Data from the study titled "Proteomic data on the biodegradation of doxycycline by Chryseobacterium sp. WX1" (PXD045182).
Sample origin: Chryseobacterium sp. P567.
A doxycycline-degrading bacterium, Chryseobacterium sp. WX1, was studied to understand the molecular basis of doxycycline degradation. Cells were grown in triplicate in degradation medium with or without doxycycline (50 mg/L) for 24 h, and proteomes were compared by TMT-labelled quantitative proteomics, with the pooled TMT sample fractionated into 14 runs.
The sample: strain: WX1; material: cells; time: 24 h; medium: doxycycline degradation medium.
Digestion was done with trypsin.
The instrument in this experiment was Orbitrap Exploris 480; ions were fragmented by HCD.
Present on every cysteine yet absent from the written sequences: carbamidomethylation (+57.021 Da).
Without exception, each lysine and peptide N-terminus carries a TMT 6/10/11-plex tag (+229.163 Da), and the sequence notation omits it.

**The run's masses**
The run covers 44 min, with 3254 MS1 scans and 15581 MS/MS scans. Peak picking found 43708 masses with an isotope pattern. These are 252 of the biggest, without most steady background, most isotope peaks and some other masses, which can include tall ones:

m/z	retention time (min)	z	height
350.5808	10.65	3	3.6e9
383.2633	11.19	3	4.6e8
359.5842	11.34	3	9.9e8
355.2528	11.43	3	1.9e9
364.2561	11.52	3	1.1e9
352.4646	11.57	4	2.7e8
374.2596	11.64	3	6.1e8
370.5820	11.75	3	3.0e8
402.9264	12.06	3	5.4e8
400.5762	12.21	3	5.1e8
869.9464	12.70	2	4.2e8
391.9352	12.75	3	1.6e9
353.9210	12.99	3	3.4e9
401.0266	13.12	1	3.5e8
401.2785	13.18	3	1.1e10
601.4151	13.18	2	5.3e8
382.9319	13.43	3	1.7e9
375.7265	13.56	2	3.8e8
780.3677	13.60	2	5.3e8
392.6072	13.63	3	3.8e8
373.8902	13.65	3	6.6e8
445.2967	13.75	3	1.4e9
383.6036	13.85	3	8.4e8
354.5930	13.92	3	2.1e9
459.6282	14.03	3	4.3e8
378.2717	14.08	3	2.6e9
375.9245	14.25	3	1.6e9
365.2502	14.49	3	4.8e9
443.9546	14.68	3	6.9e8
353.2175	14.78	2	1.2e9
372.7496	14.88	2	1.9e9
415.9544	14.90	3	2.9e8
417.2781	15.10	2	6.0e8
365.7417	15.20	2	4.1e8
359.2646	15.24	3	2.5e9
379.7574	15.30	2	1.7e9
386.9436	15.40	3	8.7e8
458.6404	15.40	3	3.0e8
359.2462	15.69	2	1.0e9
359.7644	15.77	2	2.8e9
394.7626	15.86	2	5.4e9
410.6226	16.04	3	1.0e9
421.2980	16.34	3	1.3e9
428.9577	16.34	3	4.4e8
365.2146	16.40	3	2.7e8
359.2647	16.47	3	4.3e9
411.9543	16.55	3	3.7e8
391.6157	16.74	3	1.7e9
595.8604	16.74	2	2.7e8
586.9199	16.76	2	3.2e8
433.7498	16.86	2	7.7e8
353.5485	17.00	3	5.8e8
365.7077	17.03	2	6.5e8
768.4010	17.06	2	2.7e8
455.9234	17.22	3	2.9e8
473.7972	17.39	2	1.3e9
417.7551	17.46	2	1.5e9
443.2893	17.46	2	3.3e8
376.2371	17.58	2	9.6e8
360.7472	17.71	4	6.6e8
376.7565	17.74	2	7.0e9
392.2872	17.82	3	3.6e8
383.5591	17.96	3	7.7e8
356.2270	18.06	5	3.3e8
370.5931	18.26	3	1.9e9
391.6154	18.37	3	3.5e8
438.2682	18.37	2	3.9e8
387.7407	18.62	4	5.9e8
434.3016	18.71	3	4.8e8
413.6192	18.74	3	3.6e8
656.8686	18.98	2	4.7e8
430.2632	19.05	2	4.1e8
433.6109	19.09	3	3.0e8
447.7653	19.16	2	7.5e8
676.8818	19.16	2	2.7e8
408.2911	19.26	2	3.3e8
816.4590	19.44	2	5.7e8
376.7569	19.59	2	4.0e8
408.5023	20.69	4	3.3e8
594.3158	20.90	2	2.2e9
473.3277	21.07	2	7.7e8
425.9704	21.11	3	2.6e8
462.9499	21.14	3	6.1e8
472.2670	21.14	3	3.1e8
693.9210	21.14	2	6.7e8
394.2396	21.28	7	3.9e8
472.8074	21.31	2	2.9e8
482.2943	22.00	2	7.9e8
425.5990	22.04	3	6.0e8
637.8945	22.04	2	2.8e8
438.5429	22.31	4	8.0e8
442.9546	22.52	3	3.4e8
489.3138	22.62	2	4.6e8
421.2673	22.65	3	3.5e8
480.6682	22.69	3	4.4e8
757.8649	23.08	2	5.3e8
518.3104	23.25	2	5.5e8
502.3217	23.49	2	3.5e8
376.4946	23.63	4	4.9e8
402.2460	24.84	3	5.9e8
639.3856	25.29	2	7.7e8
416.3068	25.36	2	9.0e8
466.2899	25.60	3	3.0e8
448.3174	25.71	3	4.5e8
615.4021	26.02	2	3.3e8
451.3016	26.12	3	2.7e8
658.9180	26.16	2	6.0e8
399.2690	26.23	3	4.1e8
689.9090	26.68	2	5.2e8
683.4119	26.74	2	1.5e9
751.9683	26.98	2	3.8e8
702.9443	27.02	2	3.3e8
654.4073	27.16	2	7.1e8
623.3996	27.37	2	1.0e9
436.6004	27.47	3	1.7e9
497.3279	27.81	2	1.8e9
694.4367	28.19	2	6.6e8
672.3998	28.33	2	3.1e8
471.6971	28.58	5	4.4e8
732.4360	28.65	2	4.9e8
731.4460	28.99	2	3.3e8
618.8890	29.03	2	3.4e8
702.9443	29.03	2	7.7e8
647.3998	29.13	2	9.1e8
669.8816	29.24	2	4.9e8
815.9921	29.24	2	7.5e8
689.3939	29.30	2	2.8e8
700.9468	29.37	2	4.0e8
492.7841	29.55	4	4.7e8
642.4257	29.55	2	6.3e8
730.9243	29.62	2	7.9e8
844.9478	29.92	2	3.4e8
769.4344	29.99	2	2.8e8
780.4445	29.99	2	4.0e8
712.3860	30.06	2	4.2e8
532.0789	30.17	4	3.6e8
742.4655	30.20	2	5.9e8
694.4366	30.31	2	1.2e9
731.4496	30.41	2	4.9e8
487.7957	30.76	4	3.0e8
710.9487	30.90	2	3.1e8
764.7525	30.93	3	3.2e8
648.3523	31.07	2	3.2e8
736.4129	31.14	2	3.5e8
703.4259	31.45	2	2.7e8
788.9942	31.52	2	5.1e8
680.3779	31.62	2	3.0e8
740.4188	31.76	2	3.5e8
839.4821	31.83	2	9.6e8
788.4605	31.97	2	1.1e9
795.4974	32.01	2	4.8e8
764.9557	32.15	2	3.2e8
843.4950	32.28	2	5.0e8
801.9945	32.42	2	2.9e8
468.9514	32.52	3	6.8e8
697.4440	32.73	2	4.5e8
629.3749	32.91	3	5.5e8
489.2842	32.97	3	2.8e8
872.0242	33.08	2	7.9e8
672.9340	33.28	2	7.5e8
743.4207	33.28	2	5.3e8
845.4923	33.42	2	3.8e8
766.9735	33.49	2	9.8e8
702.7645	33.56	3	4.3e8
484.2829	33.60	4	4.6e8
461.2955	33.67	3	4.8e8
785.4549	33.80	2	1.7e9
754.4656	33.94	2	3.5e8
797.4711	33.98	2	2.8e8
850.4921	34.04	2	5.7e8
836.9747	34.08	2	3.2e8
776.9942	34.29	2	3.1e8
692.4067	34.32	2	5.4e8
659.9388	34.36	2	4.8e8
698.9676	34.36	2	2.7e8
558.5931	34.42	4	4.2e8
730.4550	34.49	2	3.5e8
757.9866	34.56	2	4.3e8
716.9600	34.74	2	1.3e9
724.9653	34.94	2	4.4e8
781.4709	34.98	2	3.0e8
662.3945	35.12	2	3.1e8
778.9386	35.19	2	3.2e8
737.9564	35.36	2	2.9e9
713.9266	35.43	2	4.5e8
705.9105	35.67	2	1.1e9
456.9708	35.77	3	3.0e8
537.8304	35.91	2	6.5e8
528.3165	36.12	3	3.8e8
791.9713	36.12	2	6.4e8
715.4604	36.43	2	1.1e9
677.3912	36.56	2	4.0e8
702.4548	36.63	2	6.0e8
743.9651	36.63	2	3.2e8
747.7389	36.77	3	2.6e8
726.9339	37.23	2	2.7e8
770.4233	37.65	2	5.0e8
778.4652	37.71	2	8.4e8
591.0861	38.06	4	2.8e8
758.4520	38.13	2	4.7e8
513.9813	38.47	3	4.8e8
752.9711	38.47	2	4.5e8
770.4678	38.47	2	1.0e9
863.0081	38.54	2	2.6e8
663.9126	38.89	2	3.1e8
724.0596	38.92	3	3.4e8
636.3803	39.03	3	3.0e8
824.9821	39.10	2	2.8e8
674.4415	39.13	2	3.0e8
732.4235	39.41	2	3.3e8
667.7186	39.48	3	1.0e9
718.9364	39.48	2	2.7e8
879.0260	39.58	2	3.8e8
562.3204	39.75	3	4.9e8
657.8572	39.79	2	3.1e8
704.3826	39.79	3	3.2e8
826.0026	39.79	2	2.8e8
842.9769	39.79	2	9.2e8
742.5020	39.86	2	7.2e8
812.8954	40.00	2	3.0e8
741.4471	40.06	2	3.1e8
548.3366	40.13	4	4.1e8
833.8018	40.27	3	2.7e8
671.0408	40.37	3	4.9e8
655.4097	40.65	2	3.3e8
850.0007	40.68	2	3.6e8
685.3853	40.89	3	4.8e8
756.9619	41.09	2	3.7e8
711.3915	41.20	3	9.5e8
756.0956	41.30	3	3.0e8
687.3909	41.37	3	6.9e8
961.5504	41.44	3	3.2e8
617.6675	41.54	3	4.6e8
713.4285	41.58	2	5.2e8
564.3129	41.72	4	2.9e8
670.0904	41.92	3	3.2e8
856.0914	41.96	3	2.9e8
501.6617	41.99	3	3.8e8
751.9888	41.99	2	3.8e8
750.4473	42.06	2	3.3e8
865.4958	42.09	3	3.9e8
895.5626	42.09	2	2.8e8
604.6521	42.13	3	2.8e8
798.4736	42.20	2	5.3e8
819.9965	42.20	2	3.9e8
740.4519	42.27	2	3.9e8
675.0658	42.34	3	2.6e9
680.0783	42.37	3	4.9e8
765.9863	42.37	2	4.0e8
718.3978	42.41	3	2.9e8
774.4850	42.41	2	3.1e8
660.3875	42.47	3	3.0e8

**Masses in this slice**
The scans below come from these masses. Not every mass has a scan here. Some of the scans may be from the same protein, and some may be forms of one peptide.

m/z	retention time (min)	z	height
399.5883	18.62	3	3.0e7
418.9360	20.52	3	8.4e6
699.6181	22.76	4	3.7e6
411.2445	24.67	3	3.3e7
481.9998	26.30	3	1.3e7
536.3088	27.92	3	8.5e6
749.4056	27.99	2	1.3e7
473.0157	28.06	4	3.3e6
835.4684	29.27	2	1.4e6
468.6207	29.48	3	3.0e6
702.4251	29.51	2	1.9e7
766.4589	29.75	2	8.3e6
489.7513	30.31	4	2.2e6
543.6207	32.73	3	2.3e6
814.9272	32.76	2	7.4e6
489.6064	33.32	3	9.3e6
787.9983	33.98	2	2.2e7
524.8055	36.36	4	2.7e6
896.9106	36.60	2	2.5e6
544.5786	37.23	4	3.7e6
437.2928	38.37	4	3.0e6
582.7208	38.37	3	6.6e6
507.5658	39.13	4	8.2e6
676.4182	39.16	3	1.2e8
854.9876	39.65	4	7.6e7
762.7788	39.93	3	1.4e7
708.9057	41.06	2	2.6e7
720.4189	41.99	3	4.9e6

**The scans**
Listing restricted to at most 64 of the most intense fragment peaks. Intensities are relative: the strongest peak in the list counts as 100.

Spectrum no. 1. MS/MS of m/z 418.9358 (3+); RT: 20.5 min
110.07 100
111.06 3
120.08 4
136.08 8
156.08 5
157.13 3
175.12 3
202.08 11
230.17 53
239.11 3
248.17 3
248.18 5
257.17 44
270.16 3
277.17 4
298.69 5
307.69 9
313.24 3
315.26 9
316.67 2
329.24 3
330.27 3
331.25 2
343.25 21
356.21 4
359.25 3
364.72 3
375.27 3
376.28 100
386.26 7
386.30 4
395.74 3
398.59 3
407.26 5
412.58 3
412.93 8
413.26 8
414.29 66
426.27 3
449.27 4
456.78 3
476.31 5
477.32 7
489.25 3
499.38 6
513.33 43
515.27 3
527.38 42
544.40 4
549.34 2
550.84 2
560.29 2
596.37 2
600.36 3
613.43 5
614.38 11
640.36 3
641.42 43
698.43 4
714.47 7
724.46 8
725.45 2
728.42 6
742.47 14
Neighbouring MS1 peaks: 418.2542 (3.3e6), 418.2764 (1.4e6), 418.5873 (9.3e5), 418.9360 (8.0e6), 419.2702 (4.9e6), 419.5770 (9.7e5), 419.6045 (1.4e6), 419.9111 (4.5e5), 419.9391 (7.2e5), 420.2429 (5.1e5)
Possible peptides:
  IAINTHK, firm
Annotated peaks:
y1 +K: 376.28
y2 +H: 513.33
y2^2: 257.17
y3 +T: 614.38
y3^2: 307.69
y4 +N: 728.42
y4^2: 364.72
y6^2 +AI: 456.78
b1 +I: 343.25
b2 +A: 414.29
b3 +I: 527.38
b4 +N: 641.42
b5 +T: 742.47
y1-NH3: 359.25
y3-H2O: 596.37
y3-H2O^2: 298.69
y4-NH3^2: 356.21
b5-H2O: 724.46
a1: 315.26
a2: 386.30
a3: 499.38
a4: 613.43
a5: 714.47
parent-H2O^3: 412.93
parent-NH3^3: 413.26
TH internal: 239.11
Imm-H: 110.07
cleaved tag: 230.17

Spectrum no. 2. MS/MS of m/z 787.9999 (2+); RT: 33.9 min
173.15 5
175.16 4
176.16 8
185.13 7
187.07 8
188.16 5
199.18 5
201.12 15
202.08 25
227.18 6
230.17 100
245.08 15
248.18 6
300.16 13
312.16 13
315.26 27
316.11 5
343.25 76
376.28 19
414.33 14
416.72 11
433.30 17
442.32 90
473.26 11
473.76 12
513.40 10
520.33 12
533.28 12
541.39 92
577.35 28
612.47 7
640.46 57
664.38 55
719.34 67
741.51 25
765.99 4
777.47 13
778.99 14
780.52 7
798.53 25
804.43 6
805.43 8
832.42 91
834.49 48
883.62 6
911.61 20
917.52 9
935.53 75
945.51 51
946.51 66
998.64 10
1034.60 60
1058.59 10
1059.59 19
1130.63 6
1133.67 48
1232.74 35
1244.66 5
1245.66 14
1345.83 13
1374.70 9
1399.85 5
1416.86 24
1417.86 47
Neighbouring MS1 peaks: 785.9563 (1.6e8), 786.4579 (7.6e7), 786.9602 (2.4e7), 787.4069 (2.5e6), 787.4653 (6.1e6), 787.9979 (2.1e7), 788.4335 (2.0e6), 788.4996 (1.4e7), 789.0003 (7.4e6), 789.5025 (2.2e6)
Possible peptides:
  LVVVTGISGSGK, firm
Annotated peaks:
y1 +K: 376.28
y2 +G: 433.30
y3 +S: 520.33
y4 +G: 577.35
y5 +S: 664.38
y6 +I: 777.47
y7 +G: 834.49
y8 +T: 935.53
y9 +V: 1034.60
y10 +V: 1133.67
y11 +V: 1232.74
b1 +L: 343.25
b2 +V: 442.32
b3 +V: 541.39
b4 +V: 640.46
b5 +T: 741.51
b6 +G: 798.53
b7 +I: 911.61
b8 +S: 998.64
y8-H2O: 917.52
b6-H2O: 780.52
a1: 315.26
a2: 414.33
a3: 513.40
a4: 612.47
a7: 883.62
parent-H2O^2: 778.99
VT internal: 201.12
cleaved tag: 230.17

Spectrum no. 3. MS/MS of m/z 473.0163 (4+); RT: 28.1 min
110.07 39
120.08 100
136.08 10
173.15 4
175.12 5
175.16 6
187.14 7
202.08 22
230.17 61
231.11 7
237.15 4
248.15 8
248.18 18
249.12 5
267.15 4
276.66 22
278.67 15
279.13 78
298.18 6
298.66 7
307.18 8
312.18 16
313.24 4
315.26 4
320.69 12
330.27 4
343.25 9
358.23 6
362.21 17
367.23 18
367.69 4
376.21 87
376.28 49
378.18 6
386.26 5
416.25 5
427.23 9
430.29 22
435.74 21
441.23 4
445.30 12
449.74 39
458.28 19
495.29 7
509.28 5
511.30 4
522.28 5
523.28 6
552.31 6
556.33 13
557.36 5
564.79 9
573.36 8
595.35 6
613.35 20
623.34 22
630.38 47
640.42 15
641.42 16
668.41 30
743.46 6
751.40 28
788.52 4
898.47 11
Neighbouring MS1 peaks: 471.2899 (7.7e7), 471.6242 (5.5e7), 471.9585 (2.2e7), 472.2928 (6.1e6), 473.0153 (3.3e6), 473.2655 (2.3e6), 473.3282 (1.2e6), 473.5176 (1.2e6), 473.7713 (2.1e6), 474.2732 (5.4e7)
Possible peptides:
  HQGAQFFTIGQS(-h2o)K, good
Annotated peaks:
y1 +K: 376.28
y2 +S(-h2o): 445.30
y3 +Q: 573.36
y4 +G: 630.38
y5 +I: 743.46
b1 +H: 367.23
b2 +Q: 495.29
b2^2: 248.15
b3 +G: 552.31
b3^2: 276.66
b4 +A: 623.34
b4^2: 312.18
b5 +Q: 751.40
b5^2: 376.21
b6 +F: 898.47
b6^2: 449.74
b7^2 +F: 523.28
y3-NH3: 556.33
y3-NH3^2: 278.67
y4-NH3: 613.35
y4-NH3^2: 307.18
b5-NH3^2: 367.69
b6-NH3^2: 441.23
b8-H2O^2: 564.79
a4: 595.35
FT-H2O internal: 231.11
FT internal: 249.12
FTI internal: 362.21
FFTI internal: 509.28
Imm-H: 110.07
Imm-F: 120.08
cleaved tag: 230.17

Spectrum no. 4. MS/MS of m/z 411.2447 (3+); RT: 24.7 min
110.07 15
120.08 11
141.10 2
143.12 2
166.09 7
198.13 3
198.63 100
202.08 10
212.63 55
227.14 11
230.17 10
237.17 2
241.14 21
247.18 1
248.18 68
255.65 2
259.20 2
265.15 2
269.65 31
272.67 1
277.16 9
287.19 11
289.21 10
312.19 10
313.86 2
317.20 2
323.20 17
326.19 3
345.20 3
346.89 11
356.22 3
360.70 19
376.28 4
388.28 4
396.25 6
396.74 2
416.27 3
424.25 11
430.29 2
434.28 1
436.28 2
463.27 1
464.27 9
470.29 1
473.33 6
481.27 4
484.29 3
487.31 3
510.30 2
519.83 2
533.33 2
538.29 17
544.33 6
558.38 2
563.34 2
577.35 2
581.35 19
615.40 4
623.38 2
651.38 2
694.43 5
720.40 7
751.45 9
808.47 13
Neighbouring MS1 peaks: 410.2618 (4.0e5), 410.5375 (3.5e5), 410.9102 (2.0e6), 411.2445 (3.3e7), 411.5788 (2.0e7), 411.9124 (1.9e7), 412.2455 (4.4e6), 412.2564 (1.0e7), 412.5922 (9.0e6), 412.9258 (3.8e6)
Possible peptides: no confident match

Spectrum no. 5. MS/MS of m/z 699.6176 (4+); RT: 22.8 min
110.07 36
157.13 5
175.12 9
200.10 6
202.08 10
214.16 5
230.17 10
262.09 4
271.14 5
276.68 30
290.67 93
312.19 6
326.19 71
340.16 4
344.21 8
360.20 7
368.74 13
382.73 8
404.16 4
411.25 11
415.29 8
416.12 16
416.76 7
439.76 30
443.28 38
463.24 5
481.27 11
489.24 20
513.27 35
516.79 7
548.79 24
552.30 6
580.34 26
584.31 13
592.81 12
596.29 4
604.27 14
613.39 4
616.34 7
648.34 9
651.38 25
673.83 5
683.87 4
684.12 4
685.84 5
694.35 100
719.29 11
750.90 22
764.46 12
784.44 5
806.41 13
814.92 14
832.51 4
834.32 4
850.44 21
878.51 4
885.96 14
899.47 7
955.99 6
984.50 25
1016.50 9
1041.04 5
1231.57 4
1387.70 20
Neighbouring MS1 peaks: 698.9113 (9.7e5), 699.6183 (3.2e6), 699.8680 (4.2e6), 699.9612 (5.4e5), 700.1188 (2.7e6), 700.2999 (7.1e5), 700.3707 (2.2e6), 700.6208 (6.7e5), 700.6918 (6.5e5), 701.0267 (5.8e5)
Possible peptides:
  NVHAIGGM(ox)AAQIPVKDDDEANR, firm
Annotated peaks:
y1 +R: 175.12
y3 +AN: 360.20
y4 +E: 489.24
y5 +D: 604.27
y6 +D: 719.29
y7 +D: 834.32
y8^2 +K: 596.29
y10 +PV: 1387.70
y10^2: 694.35
y10^3: 463.24
y11^2 +I: 750.90
y12^2 +Q: 814.92
y13^2 +A: 850.44
y14^2 +A: 885.96
y17^2 +GGM(ox): 1016.50
b1 +N: 344.21
b2 +V: 443.28
b3 +H: 580.34
b3^2: 290.67
b4 +A: 651.38
b4^2: 326.19
b5 +I: 764.46
b5^2: 382.73
b6^2 +G: 411.25
b7 +G: 878.51
b7^2: 439.76
b8^2 +M(ox): 513.27
b9^2 +A: 548.79
b10^2 +A: 584.31
b11^2 +Q: 648.34
y10-NH3^2: 685.84
y12-NH3^2: 806.41
y17-CH4SO^2: 984.50
a2: 415.29
AQ internal: 200.10
GGM(ox) internal: 262.09
AAQ internal: 271.14
PVKDD internal: 784.44
PVKDDD internal: 899.47
Imm-H: 110.07
cleaved tag: 230.17

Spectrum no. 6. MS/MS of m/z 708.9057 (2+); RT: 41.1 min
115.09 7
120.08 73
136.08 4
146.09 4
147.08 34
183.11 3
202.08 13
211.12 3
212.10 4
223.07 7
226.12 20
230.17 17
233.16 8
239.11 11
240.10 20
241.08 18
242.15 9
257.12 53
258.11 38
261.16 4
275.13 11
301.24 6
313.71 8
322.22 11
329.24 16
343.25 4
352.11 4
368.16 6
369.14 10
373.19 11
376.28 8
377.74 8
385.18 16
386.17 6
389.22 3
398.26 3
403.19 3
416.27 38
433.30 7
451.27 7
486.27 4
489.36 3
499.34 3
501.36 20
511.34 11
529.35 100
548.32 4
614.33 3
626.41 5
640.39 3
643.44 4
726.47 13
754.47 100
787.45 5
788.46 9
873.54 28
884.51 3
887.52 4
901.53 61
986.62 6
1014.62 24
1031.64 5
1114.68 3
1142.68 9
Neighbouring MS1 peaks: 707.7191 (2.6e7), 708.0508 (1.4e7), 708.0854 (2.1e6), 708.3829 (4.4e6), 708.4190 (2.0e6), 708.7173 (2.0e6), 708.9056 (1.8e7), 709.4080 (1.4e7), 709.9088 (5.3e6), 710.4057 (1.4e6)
Possible peptides:
  VSLPQFLQQQ, firm
Annotated peaks:
y1 +Q: 147.08
y2 +Q: 275.13
y3 +Q: 403.19
b1 +V: 329.24
b2 +S: 416.27
b3 +L: 529.35
b4 +P: 626.41
b5 +Q: 754.47
b6 +F: 901.53
b7 +L: 1014.62
b8 +Q: 1142.68
y2-H2O: 257.12
y2-NH3: 258.11
y3-H2O: 385.18
y3-NH3: 386.17
b2-H2O: 398.26
b3-H2O: 511.34
b6-NH3: 884.51
a1: 301.24
a3: 501.36
a5: 726.47
a6: 873.54
a7: 986.62
a8: 1114.68
PQ internal: 226.12
FL-CO internal: 233.16
LQ internal: 242.15
FL internal: 261.16
PQF internal: 373.19
QFL internal: 389.22
LPQF internal: 486.27
PQFLQ internal: 614.33
Imm-F: 120.08
cleaved tag: 230.17

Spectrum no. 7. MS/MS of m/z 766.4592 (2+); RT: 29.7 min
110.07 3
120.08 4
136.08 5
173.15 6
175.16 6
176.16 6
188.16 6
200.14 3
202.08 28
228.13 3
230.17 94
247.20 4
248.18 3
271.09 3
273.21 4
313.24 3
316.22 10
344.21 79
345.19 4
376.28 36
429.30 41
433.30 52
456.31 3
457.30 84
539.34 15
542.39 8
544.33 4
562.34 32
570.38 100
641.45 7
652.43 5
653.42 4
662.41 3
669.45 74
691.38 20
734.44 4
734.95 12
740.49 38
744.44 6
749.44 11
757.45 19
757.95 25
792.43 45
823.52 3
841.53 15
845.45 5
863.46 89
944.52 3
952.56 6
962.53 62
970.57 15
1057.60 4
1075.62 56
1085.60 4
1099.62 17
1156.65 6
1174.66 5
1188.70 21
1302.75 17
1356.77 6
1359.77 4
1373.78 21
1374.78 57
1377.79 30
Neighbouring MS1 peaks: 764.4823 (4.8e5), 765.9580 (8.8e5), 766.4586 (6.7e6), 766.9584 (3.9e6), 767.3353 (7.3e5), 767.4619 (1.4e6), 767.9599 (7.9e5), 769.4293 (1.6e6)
Possible peptides:
  NILVATEEGK, firm
Annotated peaks:
y1 +K: 376.28
y2 +G: 433.30
y3 +E: 562.34
y4 +E: 691.38
y5 +T: 792.43
y6 +A: 863.46
y7 +V: 962.53
y8 +L: 1075.62
y9 +I: 1188.70
b1 +N: 344.21
b2 +I: 457.30
b3 +L: 570.38
b4 +V: 669.45
b5 +A: 740.49
b6 +T: 841.53
b7 +E: 970.57
b8 +E: 1099.62
b9 +G: 1156.65
y3-H2O: 544.33
y6-H2O: 845.45
y7-H2O: 944.52
y8-H2O: 1057.60
b4-NH3: 652.43
b6-H2O: 823.52
b7-H2O: 952.56
a1: 316.22
a2: 429.30
a3: 542.39
a4: 641.45
parent-H2O^2: 757.45
parent-NH3^2: 757.95
cleaved tag: 230.17

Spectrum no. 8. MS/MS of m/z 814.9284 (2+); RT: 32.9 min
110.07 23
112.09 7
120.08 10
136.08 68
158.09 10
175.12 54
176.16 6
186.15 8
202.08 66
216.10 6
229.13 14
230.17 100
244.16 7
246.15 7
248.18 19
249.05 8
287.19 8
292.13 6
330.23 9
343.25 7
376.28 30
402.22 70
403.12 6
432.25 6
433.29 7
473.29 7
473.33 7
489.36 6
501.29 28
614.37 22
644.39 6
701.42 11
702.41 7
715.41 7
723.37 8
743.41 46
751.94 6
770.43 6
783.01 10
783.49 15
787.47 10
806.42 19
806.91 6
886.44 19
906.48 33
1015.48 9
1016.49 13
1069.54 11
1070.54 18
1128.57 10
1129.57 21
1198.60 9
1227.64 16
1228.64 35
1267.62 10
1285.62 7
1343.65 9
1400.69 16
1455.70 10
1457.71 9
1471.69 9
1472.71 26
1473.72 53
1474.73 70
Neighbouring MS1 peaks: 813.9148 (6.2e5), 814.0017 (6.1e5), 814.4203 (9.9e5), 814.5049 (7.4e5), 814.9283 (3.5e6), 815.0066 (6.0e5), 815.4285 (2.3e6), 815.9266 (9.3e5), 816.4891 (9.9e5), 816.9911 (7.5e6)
Possible peptides:
  GDVIEYYQSVAR, firm
Annotated peaks:
y1 +R: 175.12
y2 +A: 246.15
y4 +SV: 432.25
y7 +YYQ: 886.44
y8 +E: 1015.48
y9 +I: 1128.57
y10 +V: 1227.64
b1 +G: 287.19
b2 +D: 402.22
b3 +V: 501.29
b4 +I: 614.37
b5 +E: 743.41
b6 +Y: 906.48
b7 +Y: 1069.54
y1-NH3: 158.09
y2-NH3: 229.13
a3: 473.29
a5: 715.41
parent-NH3^2: 806.42
Imm-R-NH3: 112.09
Imm-Y: 136.08
cleaved tag: 230.17

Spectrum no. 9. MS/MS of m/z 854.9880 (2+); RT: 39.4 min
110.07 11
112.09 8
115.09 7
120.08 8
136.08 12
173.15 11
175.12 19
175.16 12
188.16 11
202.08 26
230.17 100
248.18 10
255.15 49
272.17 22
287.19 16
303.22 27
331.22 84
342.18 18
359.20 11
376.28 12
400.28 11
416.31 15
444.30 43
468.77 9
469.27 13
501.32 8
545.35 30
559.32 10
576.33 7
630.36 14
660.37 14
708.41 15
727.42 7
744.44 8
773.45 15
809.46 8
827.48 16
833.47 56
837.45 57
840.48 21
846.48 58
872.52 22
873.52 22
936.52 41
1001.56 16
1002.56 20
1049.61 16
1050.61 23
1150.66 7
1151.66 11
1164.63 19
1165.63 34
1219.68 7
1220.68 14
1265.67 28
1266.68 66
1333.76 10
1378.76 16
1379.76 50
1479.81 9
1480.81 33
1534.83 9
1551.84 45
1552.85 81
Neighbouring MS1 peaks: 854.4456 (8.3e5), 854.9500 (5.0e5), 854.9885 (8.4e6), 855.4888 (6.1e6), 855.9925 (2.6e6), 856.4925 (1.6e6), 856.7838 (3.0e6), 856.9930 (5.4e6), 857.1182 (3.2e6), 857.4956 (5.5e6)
Possible peptides:
  TITYEVLTSISPR, firm
Annotated peaks:
y1 +R: 175.12
y2 +P: 272.17
y3 +S: 359.20
y5 +SI: 559.32
y6 +T: 660.37
y7 +L: 773.45
y8 +V: 872.52
y9 +E: 1001.56
y10 +Y: 1164.63
y11 +T: 1265.67
y12 +I: 1378.76
b1 +T: 331.22
b2 +I: 444.30
b3 +T: 545.35
b4 +Y: 708.41
b5 +E: 837.45
b6 +V: 936.52
b7 +L: 1049.61
b8 +T: 1150.66
y2-NH3: 255.15
y3-NH3: 342.18
b9-H2O: 1219.68
a1: 303.22
a2: 416.31
a5: 809.46
Imm-R-NH3: 112.09
Imm-Y: 136.08
cleaved tag: 230.17
y8 13C: 873.52
y9 13C: 1002.56

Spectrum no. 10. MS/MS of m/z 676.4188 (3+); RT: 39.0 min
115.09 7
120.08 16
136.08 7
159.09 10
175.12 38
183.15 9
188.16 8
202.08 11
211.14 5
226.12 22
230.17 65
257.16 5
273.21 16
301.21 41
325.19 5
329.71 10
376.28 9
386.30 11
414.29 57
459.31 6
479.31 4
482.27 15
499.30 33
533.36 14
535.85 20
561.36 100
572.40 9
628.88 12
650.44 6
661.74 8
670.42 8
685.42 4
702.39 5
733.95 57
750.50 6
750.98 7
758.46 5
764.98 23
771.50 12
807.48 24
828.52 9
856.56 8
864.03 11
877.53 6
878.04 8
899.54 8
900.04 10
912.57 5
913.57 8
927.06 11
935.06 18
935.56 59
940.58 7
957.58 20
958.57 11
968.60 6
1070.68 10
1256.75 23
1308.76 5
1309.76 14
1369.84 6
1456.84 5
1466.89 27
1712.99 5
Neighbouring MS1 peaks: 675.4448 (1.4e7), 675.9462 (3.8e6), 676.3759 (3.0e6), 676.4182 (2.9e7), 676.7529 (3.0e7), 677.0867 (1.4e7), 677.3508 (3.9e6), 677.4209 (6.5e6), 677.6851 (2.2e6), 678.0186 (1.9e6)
Possible peptides:
  ALFPIGELTKPQVR, firm
Annotated peaks:
y1 +R: 175.12
y4 +PQV: 499.30
y5 +K: 856.56
y6^2 +T: 479.31
y7 +L: 1070.68
y7^2: 535.85
y9 +GE: 1256.75
y9^2: 628.88
y10 +I: 1369.84
y10^2: 685.42
y11 +P: 1466.89
y11^2: 733.95
y12^2 +F: 807.48
y13^2 +L: 864.03
b1 +A: 301.21
b2 +L: 414.29
b3 +F: 561.36
b5 +PI: 771.50
b6 +G: 828.52
b10^2: 764.98
b12^2 +PQ: 877.53
y2-NH3: 257.16
y4-NH3: 482.27
y6-NH3: 940.58
a1: 273.21
a2: 386.30
a3: 533.36
parent-H2O^3: 670.42
PI-CO internal: 183.15
PI internal: 211.14
PQ internal: 226.12
PQV internal: 325.19
TK internal: 459.31
LTK internal: 572.40
Imm-F: 120.08
cleaved tag: 230.17
b12^2 13C: 878.04

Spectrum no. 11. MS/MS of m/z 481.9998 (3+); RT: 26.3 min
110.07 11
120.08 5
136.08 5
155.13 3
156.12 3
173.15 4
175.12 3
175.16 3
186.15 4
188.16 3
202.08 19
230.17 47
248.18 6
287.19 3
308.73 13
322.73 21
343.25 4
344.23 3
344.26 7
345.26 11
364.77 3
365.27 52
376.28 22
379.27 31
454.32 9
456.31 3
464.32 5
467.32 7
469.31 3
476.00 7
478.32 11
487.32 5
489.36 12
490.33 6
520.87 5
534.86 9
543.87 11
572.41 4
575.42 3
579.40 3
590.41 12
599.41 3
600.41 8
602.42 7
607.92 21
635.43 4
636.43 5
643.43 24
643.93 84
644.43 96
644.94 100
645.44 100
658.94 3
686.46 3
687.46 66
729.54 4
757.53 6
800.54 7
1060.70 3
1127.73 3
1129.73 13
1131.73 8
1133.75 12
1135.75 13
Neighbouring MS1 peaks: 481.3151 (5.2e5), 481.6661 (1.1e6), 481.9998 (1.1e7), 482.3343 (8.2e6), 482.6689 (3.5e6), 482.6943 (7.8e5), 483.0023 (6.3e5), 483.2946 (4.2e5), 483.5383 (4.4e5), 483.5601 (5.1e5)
Possible peptides:
  GKIPTLK, firm
Annotated peaks:
y1 +K: 376.28
y2 +L: 489.36
y3 +T: 590.41
y4 +P: 687.46
y4^2: 344.23
y5 +I: 800.54
y6^2 +K: 579.40
b1 +G: 287.19
b2^2 +K: 322.73
b3 +I: 757.53
b3^2: 379.27
b5^2 +PT: 478.32
b6^2 +L: 534.86
b5-H2O^2: 469.31
a3: 729.54
parent-H2O^3: 476.00
cleaved tag: 230.17

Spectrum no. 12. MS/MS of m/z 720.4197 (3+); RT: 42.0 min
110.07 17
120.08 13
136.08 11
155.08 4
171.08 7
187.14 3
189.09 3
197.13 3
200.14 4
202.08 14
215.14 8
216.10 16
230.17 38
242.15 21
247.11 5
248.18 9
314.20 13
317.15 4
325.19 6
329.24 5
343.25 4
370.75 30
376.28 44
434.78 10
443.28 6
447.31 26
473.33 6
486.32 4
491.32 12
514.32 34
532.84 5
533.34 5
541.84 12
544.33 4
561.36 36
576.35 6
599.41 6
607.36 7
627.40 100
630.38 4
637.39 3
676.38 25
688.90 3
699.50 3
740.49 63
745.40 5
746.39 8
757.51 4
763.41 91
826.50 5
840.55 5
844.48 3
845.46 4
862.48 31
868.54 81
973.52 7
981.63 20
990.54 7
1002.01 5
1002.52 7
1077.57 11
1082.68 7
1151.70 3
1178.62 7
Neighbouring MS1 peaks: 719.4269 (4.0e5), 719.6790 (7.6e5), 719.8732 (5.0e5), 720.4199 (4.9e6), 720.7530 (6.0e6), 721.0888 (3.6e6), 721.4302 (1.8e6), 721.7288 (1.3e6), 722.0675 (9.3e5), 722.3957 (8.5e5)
Possible peptides:
  VNALLQLTSQVSDNAK, firm
Annotated peaks:
y1 +K: 376.28
y2 +A: 447.31
y3 +N: 561.36
y4 +D: 676.38
y5 +S: 763.41
y6 +V: 862.48
y7 +Q: 990.54
y8 +S: 1077.57
y9 +T: 1178.62
b1 +V: 329.24
b2 +N: 443.28
b3 +A: 514.32
b4 +L: 627.40
b5 +L: 740.49
b6 +Q: 868.54
b7 +L: 981.63
b8 +T: 1082.68
y3-NH3: 544.33
y5-H2O: 745.40
y5-NH3: 746.39
y6-H2O: 844.48
y6-NH3: 845.46
y7-NH3: 973.52
b9-H2O: 1151.70
a3: 486.32
a4: 599.41
a6: 840.55
TS-H2O internal: 171.08
LT-CO internal: 187.14
TS internal: 189.09
LT-H2O internal: 197.13
LT internal: 215.14
SQ internal: 216.10
LQ internal: 242.15
TSQ internal: 317.15
cleaved tag: 230.17

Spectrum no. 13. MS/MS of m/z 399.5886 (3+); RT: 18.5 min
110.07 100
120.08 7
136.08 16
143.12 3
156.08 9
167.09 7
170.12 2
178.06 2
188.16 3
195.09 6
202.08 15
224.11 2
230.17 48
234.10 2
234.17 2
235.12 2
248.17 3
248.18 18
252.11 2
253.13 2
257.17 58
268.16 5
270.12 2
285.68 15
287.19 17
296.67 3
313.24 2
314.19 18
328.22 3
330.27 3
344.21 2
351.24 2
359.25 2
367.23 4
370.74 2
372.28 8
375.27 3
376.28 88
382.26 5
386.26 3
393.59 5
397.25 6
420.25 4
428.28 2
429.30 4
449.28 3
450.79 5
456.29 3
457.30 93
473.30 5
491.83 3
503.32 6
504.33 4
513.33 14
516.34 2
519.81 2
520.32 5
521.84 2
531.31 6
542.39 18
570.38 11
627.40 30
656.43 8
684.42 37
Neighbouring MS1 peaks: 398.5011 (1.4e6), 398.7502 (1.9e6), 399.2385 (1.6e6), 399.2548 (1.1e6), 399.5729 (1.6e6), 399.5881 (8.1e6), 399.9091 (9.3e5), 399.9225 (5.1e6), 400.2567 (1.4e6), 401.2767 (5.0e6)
Possible peptides:
  GLGIGGHK, firm
Annotated peaks:
y1 +K: 376.28
y2 +H: 513.33
y2^2: 257.17
y3^2 +G: 285.68
y4^2 +G: 314.19
y5^2 +I: 370.74
b1 +G: 287.19
b3 +LG: 457.30
b4 +I: 570.38
b6 +GG: 684.42
y1-NH3: 359.25
a2: 372.28
a3: 429.30
a4: 542.39
a6: 656.43
parent-H2O^3: 393.59
GH-CO internal: 167.09
GH internal: 195.09
GGH internal: 252.11
Imm-H: 110.07
cleaved tag: 230.17

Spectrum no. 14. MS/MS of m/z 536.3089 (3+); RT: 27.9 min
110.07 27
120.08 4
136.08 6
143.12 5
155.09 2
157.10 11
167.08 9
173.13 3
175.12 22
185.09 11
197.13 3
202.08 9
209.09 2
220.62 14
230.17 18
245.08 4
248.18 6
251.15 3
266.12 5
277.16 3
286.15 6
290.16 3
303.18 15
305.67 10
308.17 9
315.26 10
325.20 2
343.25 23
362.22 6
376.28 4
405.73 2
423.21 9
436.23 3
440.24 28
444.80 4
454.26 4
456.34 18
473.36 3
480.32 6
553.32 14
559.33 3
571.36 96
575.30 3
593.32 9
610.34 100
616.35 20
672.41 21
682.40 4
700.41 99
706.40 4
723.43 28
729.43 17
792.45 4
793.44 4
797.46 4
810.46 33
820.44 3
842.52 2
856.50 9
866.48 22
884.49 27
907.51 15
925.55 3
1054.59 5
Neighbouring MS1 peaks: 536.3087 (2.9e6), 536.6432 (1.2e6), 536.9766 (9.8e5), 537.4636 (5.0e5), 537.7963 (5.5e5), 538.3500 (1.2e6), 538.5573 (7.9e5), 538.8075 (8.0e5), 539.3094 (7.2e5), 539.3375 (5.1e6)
Possible peptides:
  ILDEPSIGLHQR, firm
Annotated peaks:
y1 +R: 175.12
y2 +Q: 303.18
y3 +H: 440.24
y3^2: 220.62
y4 +L: 553.32
y4^2: 277.16
y5 +G: 610.34
y5^2: 305.67
y6 +I: 723.43
y6^2: 362.22
y7 +S: 810.46
y7^2: 405.73
y8 +P: 907.51
y8^2: 454.26
b1 +I: 343.25
b2 +L: 456.34
b3 +D: 571.36
b4 +E: 700.41
b5 +P: 797.46
b6 +S: 884.49
b8 +IG: 1054.59
y2-NH3: 286.15
y3-NH3: 423.21
y5-NH3: 593.32
y6-NH3: 706.40
y7-H2O: 792.45
y7-NH3: 793.44
b4-H2O: 682.40
b6-H2O: 866.48
a1: 315.26
a4: 672.41
a6: 856.50
PS-CO internal: 157.10
PS-H2O internal: 167.08
PS internal: 185.09
DE internal: 245.08
LH internal: 251.15
HQ internal: 266.12
GLH internal: 308.17
GLHQ internal: 436.23
Imm-H: 110.07
cleaved tag: 230.17

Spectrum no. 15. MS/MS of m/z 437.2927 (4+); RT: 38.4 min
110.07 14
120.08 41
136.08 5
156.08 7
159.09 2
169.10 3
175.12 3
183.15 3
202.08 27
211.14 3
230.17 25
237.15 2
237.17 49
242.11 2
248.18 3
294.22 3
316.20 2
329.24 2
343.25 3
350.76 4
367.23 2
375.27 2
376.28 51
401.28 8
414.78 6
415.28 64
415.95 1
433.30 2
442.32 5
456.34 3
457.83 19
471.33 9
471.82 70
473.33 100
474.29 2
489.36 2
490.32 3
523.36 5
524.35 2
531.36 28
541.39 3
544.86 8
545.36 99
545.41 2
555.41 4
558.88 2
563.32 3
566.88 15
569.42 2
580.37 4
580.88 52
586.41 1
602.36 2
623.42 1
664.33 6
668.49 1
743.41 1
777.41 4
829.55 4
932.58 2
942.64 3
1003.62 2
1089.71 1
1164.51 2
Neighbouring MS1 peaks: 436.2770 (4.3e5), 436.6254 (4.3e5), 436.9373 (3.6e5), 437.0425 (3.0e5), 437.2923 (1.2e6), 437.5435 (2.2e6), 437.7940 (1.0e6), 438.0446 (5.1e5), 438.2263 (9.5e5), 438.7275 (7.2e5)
Possible peptides:
  KIEIFALPK, firm
Annotated peaks:
y1 +K: 376.28
y2 +P: 473.33
y2^2: 237.17
y3 +L: 586.41
b1^2 +K: 294.22
b2^2 +I: 350.76
b3 +E: 829.55
b3^2: 415.28
b4 +I: 942.64
b4^2: 471.82
b5 +F: 1089.71
b5^2: 545.36
b6^2 +A: 580.88
LP-CO internal: 183.15
LP internal: 211.14
Imm-F: 120.08
cleaved tag: 230.17

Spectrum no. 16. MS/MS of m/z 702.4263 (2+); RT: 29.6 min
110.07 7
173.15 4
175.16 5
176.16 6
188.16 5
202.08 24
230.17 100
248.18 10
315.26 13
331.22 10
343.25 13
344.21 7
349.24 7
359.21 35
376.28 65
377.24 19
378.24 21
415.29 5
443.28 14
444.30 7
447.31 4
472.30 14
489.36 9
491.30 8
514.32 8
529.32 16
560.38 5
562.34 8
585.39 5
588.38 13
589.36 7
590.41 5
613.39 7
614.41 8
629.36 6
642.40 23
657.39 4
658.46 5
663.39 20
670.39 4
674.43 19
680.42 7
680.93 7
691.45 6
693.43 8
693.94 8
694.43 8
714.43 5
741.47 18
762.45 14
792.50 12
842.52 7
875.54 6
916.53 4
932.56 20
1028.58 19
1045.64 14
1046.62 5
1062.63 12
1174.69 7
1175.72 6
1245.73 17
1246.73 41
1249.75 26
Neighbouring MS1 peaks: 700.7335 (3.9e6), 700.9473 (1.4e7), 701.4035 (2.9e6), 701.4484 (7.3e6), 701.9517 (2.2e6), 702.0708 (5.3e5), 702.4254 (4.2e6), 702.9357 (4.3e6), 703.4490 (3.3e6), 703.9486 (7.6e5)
Possible peptides:
  EIGLVTADK, firm
Annotated peaks:
y1 +K: 376.28
y2 +D: 491.30
y3 +A: 562.34
y4 +T: 663.39
y5 +V: 762.45
y6 +L: 875.54
y7 +G: 932.56
y8 +I: 1045.64
b1 +E: 359.21
b2 +I: 472.30
b3 +G: 529.32
b4 +L: 642.40
b5 +V: 741.47
b6 +T: 842.52
b8 +AD: 1028.58
y8-H2O^2: 514.32
a1: 331.22
a2: 444.30
a4: 614.41
cleaved tag: 230.17

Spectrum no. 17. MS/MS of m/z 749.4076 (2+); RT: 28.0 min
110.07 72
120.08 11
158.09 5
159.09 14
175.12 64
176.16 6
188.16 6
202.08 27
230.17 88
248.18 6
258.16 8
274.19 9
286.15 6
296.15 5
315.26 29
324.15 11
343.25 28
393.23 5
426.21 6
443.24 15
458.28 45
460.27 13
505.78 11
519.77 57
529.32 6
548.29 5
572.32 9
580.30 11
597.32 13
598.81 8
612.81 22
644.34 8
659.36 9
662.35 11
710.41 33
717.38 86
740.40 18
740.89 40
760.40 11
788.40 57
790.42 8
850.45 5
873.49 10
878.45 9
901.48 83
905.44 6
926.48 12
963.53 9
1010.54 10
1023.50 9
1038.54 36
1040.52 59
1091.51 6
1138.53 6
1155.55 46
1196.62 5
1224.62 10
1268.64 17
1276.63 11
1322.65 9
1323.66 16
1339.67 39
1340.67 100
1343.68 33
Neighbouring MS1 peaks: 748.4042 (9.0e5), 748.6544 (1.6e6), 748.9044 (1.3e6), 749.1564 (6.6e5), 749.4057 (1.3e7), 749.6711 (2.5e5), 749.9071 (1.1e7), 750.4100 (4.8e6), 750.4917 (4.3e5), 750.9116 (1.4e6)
Possible peptides:
  IDNSELHWVR, firm
Annotated peaks:
y1 +R: 175.12
y2 +V: 274.19
y3 +W: 460.27
y4 +H: 597.32
y5 +L: 710.41
y7 +SE: 926.48
y8 +N: 1040.52
y9 +D: 1155.55
b1 +I: 343.25
b2 +D: 458.28
b3 +N: 572.32
b4 +S: 659.36
b5 +E: 788.40
b6 +L: 901.48
b7 +H: 1038.54
b7^2: 519.77
b8 +W: 1224.62
b8^2: 612.81
b9^2 +V: 662.35
y1-NH3: 158.09
y3-NH3: 443.24
y4-NH3: 580.30
y8-NH3: 1023.50
y9-NH3: 1138.53
a1: 315.26
a5: 760.40
a6: 873.49
a7: 1010.54
a8: 1196.62
parent-H2O^2: 740.40
parent-NH3^2: 740.89
WV-CO internal: 258.16
WV internal: 286.15
HW-CO internal: 296.15
HW internal: 324.15
Imm-H: 110.07
Imm-W: 159.09
cleaved tag: 230.17

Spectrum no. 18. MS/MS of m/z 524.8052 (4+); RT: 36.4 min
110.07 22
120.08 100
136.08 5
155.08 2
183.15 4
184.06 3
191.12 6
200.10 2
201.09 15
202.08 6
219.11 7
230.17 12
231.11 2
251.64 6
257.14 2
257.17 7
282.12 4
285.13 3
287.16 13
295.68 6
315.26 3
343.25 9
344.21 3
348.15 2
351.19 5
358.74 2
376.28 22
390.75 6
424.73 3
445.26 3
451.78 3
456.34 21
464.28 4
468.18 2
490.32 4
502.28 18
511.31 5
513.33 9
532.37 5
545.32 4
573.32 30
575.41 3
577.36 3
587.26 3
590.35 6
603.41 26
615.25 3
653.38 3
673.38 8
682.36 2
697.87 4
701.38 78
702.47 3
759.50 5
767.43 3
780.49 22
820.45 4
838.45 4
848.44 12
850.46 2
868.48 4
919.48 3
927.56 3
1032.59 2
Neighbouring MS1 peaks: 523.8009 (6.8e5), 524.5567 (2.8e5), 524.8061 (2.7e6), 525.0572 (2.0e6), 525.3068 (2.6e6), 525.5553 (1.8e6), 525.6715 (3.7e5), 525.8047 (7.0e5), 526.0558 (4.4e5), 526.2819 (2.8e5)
Possible peptides:
  ILFVGEGSHFPGLHK, firm
Annotated peaks:
y1 +K: 376.28
y2 +H: 513.33
y2^2: 257.17
y5 +PGL: 780.49
y5^2: 390.75
y6 +F: 927.56
y6^2: 464.28
y11^2: 697.87
b1 +I: 343.25
b2 +L: 456.34
b3 +F: 603.41
b4 +V: 702.47
b5 +G: 759.50
b8 +EGS: 1032.59
y14-H2O^2: 868.48
a1: 315.26
a3: 575.41
PG internal: 155.08
HF-CO internal: 257.14
GSH internal: 282.12
HF internal: 285.13
Imm-H: 110.07
Imm-F: 120.08
cleaved tag: 230.17

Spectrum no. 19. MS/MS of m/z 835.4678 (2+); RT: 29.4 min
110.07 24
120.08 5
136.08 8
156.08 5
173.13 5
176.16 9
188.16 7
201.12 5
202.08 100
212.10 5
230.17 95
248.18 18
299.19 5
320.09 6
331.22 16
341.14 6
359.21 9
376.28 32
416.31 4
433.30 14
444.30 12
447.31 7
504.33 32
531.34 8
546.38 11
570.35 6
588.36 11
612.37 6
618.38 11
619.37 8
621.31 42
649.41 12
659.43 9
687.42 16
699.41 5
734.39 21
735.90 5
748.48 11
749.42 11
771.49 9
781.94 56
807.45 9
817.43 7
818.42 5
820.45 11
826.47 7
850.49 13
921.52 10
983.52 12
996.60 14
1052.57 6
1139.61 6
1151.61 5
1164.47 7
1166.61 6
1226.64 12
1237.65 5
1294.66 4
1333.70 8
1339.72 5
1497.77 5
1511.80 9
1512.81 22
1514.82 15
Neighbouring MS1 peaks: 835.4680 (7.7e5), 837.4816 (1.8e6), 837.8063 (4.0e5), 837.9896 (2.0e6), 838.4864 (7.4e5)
Possible peptides:
  TISGVYAMNAGK, firm
Annotated peaks:
y1 +K: 376.28
y2 +G: 433.30
y3 +A: 504.33
y4 +N: 618.38
y5 +M: 749.42
y6 +A: 820.45
y7 +Y: 983.52
y9 +GV: 1139.61
y10 +S: 1226.64
y11 +I: 1339.72
b1 +T: 331.22
b2 +I: 444.30
b3 +S: 531.34
b4 +G: 588.36
b5 +V: 687.42
b6 +Y: 850.49
b7 +A: 921.52
b8 +M: 1052.57
b9 +N: 1166.61
b10 +A: 1237.65
b11 +G: 1294.66
b4-H2O: 570.35
a2: 416.31
a5: 659.43
parent-H2O^2: 826.47
Imm-Y: 136.08
cleaved tag: 230.17

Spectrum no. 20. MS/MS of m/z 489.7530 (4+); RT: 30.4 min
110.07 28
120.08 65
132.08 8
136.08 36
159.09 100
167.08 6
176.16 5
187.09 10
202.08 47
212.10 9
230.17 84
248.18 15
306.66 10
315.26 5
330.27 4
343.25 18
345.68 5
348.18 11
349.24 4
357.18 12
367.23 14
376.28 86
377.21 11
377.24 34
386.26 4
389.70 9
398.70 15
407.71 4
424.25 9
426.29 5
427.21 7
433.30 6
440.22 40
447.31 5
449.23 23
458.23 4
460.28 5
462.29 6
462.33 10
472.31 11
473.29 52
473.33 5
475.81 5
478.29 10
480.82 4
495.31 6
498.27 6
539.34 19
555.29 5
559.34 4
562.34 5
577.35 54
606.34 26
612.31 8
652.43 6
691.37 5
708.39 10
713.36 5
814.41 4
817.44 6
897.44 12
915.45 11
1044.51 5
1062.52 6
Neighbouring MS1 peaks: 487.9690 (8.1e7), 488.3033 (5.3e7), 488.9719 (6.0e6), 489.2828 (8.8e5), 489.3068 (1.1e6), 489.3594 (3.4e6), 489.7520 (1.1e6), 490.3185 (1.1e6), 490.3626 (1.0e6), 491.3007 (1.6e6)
Possible peptides:
  HMNTTTFWMSNK, firm
Annotated peaks:
y1 +K: 376.28
y3 +SN: 577.35
y4 +M: 708.39
b1 +H: 367.23
b2 +M: 498.27
b3 +N: 612.31
b3^2: 306.66
b4 +T: 713.36
b4^2: 357.18
b5 +T: 814.41
b5^2: 407.71
b6 +T: 915.45
b6^2: 458.23
b7 +F: 1062.52
y2-H2O: 472.31
y2-NH3: 473.29
y3-H2O: 559.34
b4-H2O^2: 348.18
b5-H2O^2: 398.70
b6-H2O: 897.44
b6-H2O^2: 449.23
b7-H2O: 1044.51
Imm-H: 110.07
Imm-F: 120.08
Imm-W: 159.09
cleaved tag: 230.17

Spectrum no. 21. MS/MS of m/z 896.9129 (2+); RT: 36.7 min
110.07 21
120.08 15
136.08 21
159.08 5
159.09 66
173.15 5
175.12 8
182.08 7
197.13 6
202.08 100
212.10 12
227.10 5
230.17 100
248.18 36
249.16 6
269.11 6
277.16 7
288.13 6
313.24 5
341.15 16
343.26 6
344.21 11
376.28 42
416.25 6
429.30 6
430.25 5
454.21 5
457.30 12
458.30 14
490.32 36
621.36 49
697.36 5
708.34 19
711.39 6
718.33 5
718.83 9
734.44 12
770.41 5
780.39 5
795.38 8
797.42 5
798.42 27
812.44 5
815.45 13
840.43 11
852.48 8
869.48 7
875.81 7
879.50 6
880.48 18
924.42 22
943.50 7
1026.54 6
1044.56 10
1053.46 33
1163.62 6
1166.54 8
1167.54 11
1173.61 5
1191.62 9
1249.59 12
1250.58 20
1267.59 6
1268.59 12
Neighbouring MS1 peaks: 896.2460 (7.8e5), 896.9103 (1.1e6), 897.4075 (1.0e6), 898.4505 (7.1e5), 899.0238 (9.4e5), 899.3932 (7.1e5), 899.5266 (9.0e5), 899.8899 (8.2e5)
Possible peptides:
  AEYDSEELTWASY, firm
Annotated peaks:
y1 +Y: 182.08
y2 +S: 269.11
b2 +AE: 430.25
b4 +YD: 708.34
b5 +S: 795.38
b6 +E: 924.42
b7 +E: 1053.46
b8 +L: 1166.54
b9 +T: 1267.59
b9-H2O: 1249.59
Imm-Y: 136.08
Imm-W: 159.09
cleaved tag: 230.17
b8 13C: 1167.54

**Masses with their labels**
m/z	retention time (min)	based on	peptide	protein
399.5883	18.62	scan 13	GLGIGGHK	mnmA
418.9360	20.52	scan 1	IAINTHK	Alanine racemase (A0A411DS48)
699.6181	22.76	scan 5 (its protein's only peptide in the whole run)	NVHAIGGM(ox)AAQIPVKDDDEANR	a variant or close relative of aceB (rests on one peptide)
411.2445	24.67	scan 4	unassigned	-
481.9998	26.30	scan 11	GKIPTLK	Cupin domain-containing protein (A0A411DU64)
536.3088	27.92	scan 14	ILDEPSIGLHQR	UvrABC system protein A (A0A0N0IVN5)
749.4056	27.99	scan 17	IDNSELHWVR	mnmA
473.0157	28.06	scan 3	HQGAQFFTIGQS(-h2o)K	mnmA
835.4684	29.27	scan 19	TISGVYAMNAGK	methylmalonyl-CoA mutase (A0A411DP90)
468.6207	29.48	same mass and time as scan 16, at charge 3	EIGLVTADK	mnmA
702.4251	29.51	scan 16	EIGLVTADK	mnmA
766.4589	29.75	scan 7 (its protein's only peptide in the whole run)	NILVATEEGK	N-acetyltransferase (A0A411DQI1) (rests on one peptide)
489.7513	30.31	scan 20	HMNTTTFWMSNK	Cupin domain-containing protein (A0A411DU64)
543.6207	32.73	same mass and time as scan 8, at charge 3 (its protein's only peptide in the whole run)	GDVIEYYQSVAR	ligD (rests on one peptide)
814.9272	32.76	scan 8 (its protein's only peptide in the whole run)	GDVIEYYQSVAR	ligD (rests on one peptide)
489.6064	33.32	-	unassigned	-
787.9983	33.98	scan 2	LVVVTGISGSGK	UvrABC system protein A (A0A0N0IVN5)
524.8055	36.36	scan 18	ILFVGEGSHFPGLHK	mnmA
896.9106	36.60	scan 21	AEYDSEELTWASY	Exonuclease domain-containing protein (A0AAD0Z3X7)
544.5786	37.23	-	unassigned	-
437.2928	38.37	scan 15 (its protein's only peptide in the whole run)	KIEIFALPK	ABC transporter permease (A0A411DNR8) (rests on one peptide)
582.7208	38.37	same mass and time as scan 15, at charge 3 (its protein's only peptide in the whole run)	KIEIFALPK	ABC transporter permease (A0A411DNR8) (rests on one peptide)
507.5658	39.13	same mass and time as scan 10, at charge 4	ALFPIGELTKPQVR	mnmA
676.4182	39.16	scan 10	ALFPIGELTKPQVR	mnmA
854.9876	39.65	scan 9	TITYEVLTSISPR	Alanine racemase (A0A411DS48)
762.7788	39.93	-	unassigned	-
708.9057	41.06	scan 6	VSLPQFLQQQ	mnmA
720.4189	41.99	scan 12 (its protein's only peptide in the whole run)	VNALLQLTSQVSDNAK	Phosphate regulon transcriptional regulatory protein PhoB (A0A0N0ZUJ8) (rests on one peptide)

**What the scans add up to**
- Scans 1 and 9: 2 peptides of Alanine racemase (EU348_19135, A0A411DS48, Chryseobacterium indologenes). These scans cover residues 43-49 and 795-807 of its 815 residues.
- Scans 2 and 14: 2 peptides of UvrABC system protein A (AOB46_12885, A0A0N0IVN5, Chryseobacterium indologenes). These scans cover residues 516-527 and 638-649 of its 942 residues.
- Scans 3, 6, 10, 13, 16, 17 and 18: 7 peptides of tRNA-specific 2-thiouridylase MnmA (mnmA, A0A411DS23, Chryseobacterium indologenes). These scans cover residues 167-180, 185-193, 205-214, 266-286, 300-314 and 319-328 of its 395 residues.
- Scans 11 and 20: 2 peptides of Cupin domain-containing protein (EU348_17880, A0A411DU64, Chryseobacterium indologenes). These scans cover residues 40-58 of its 140 residues.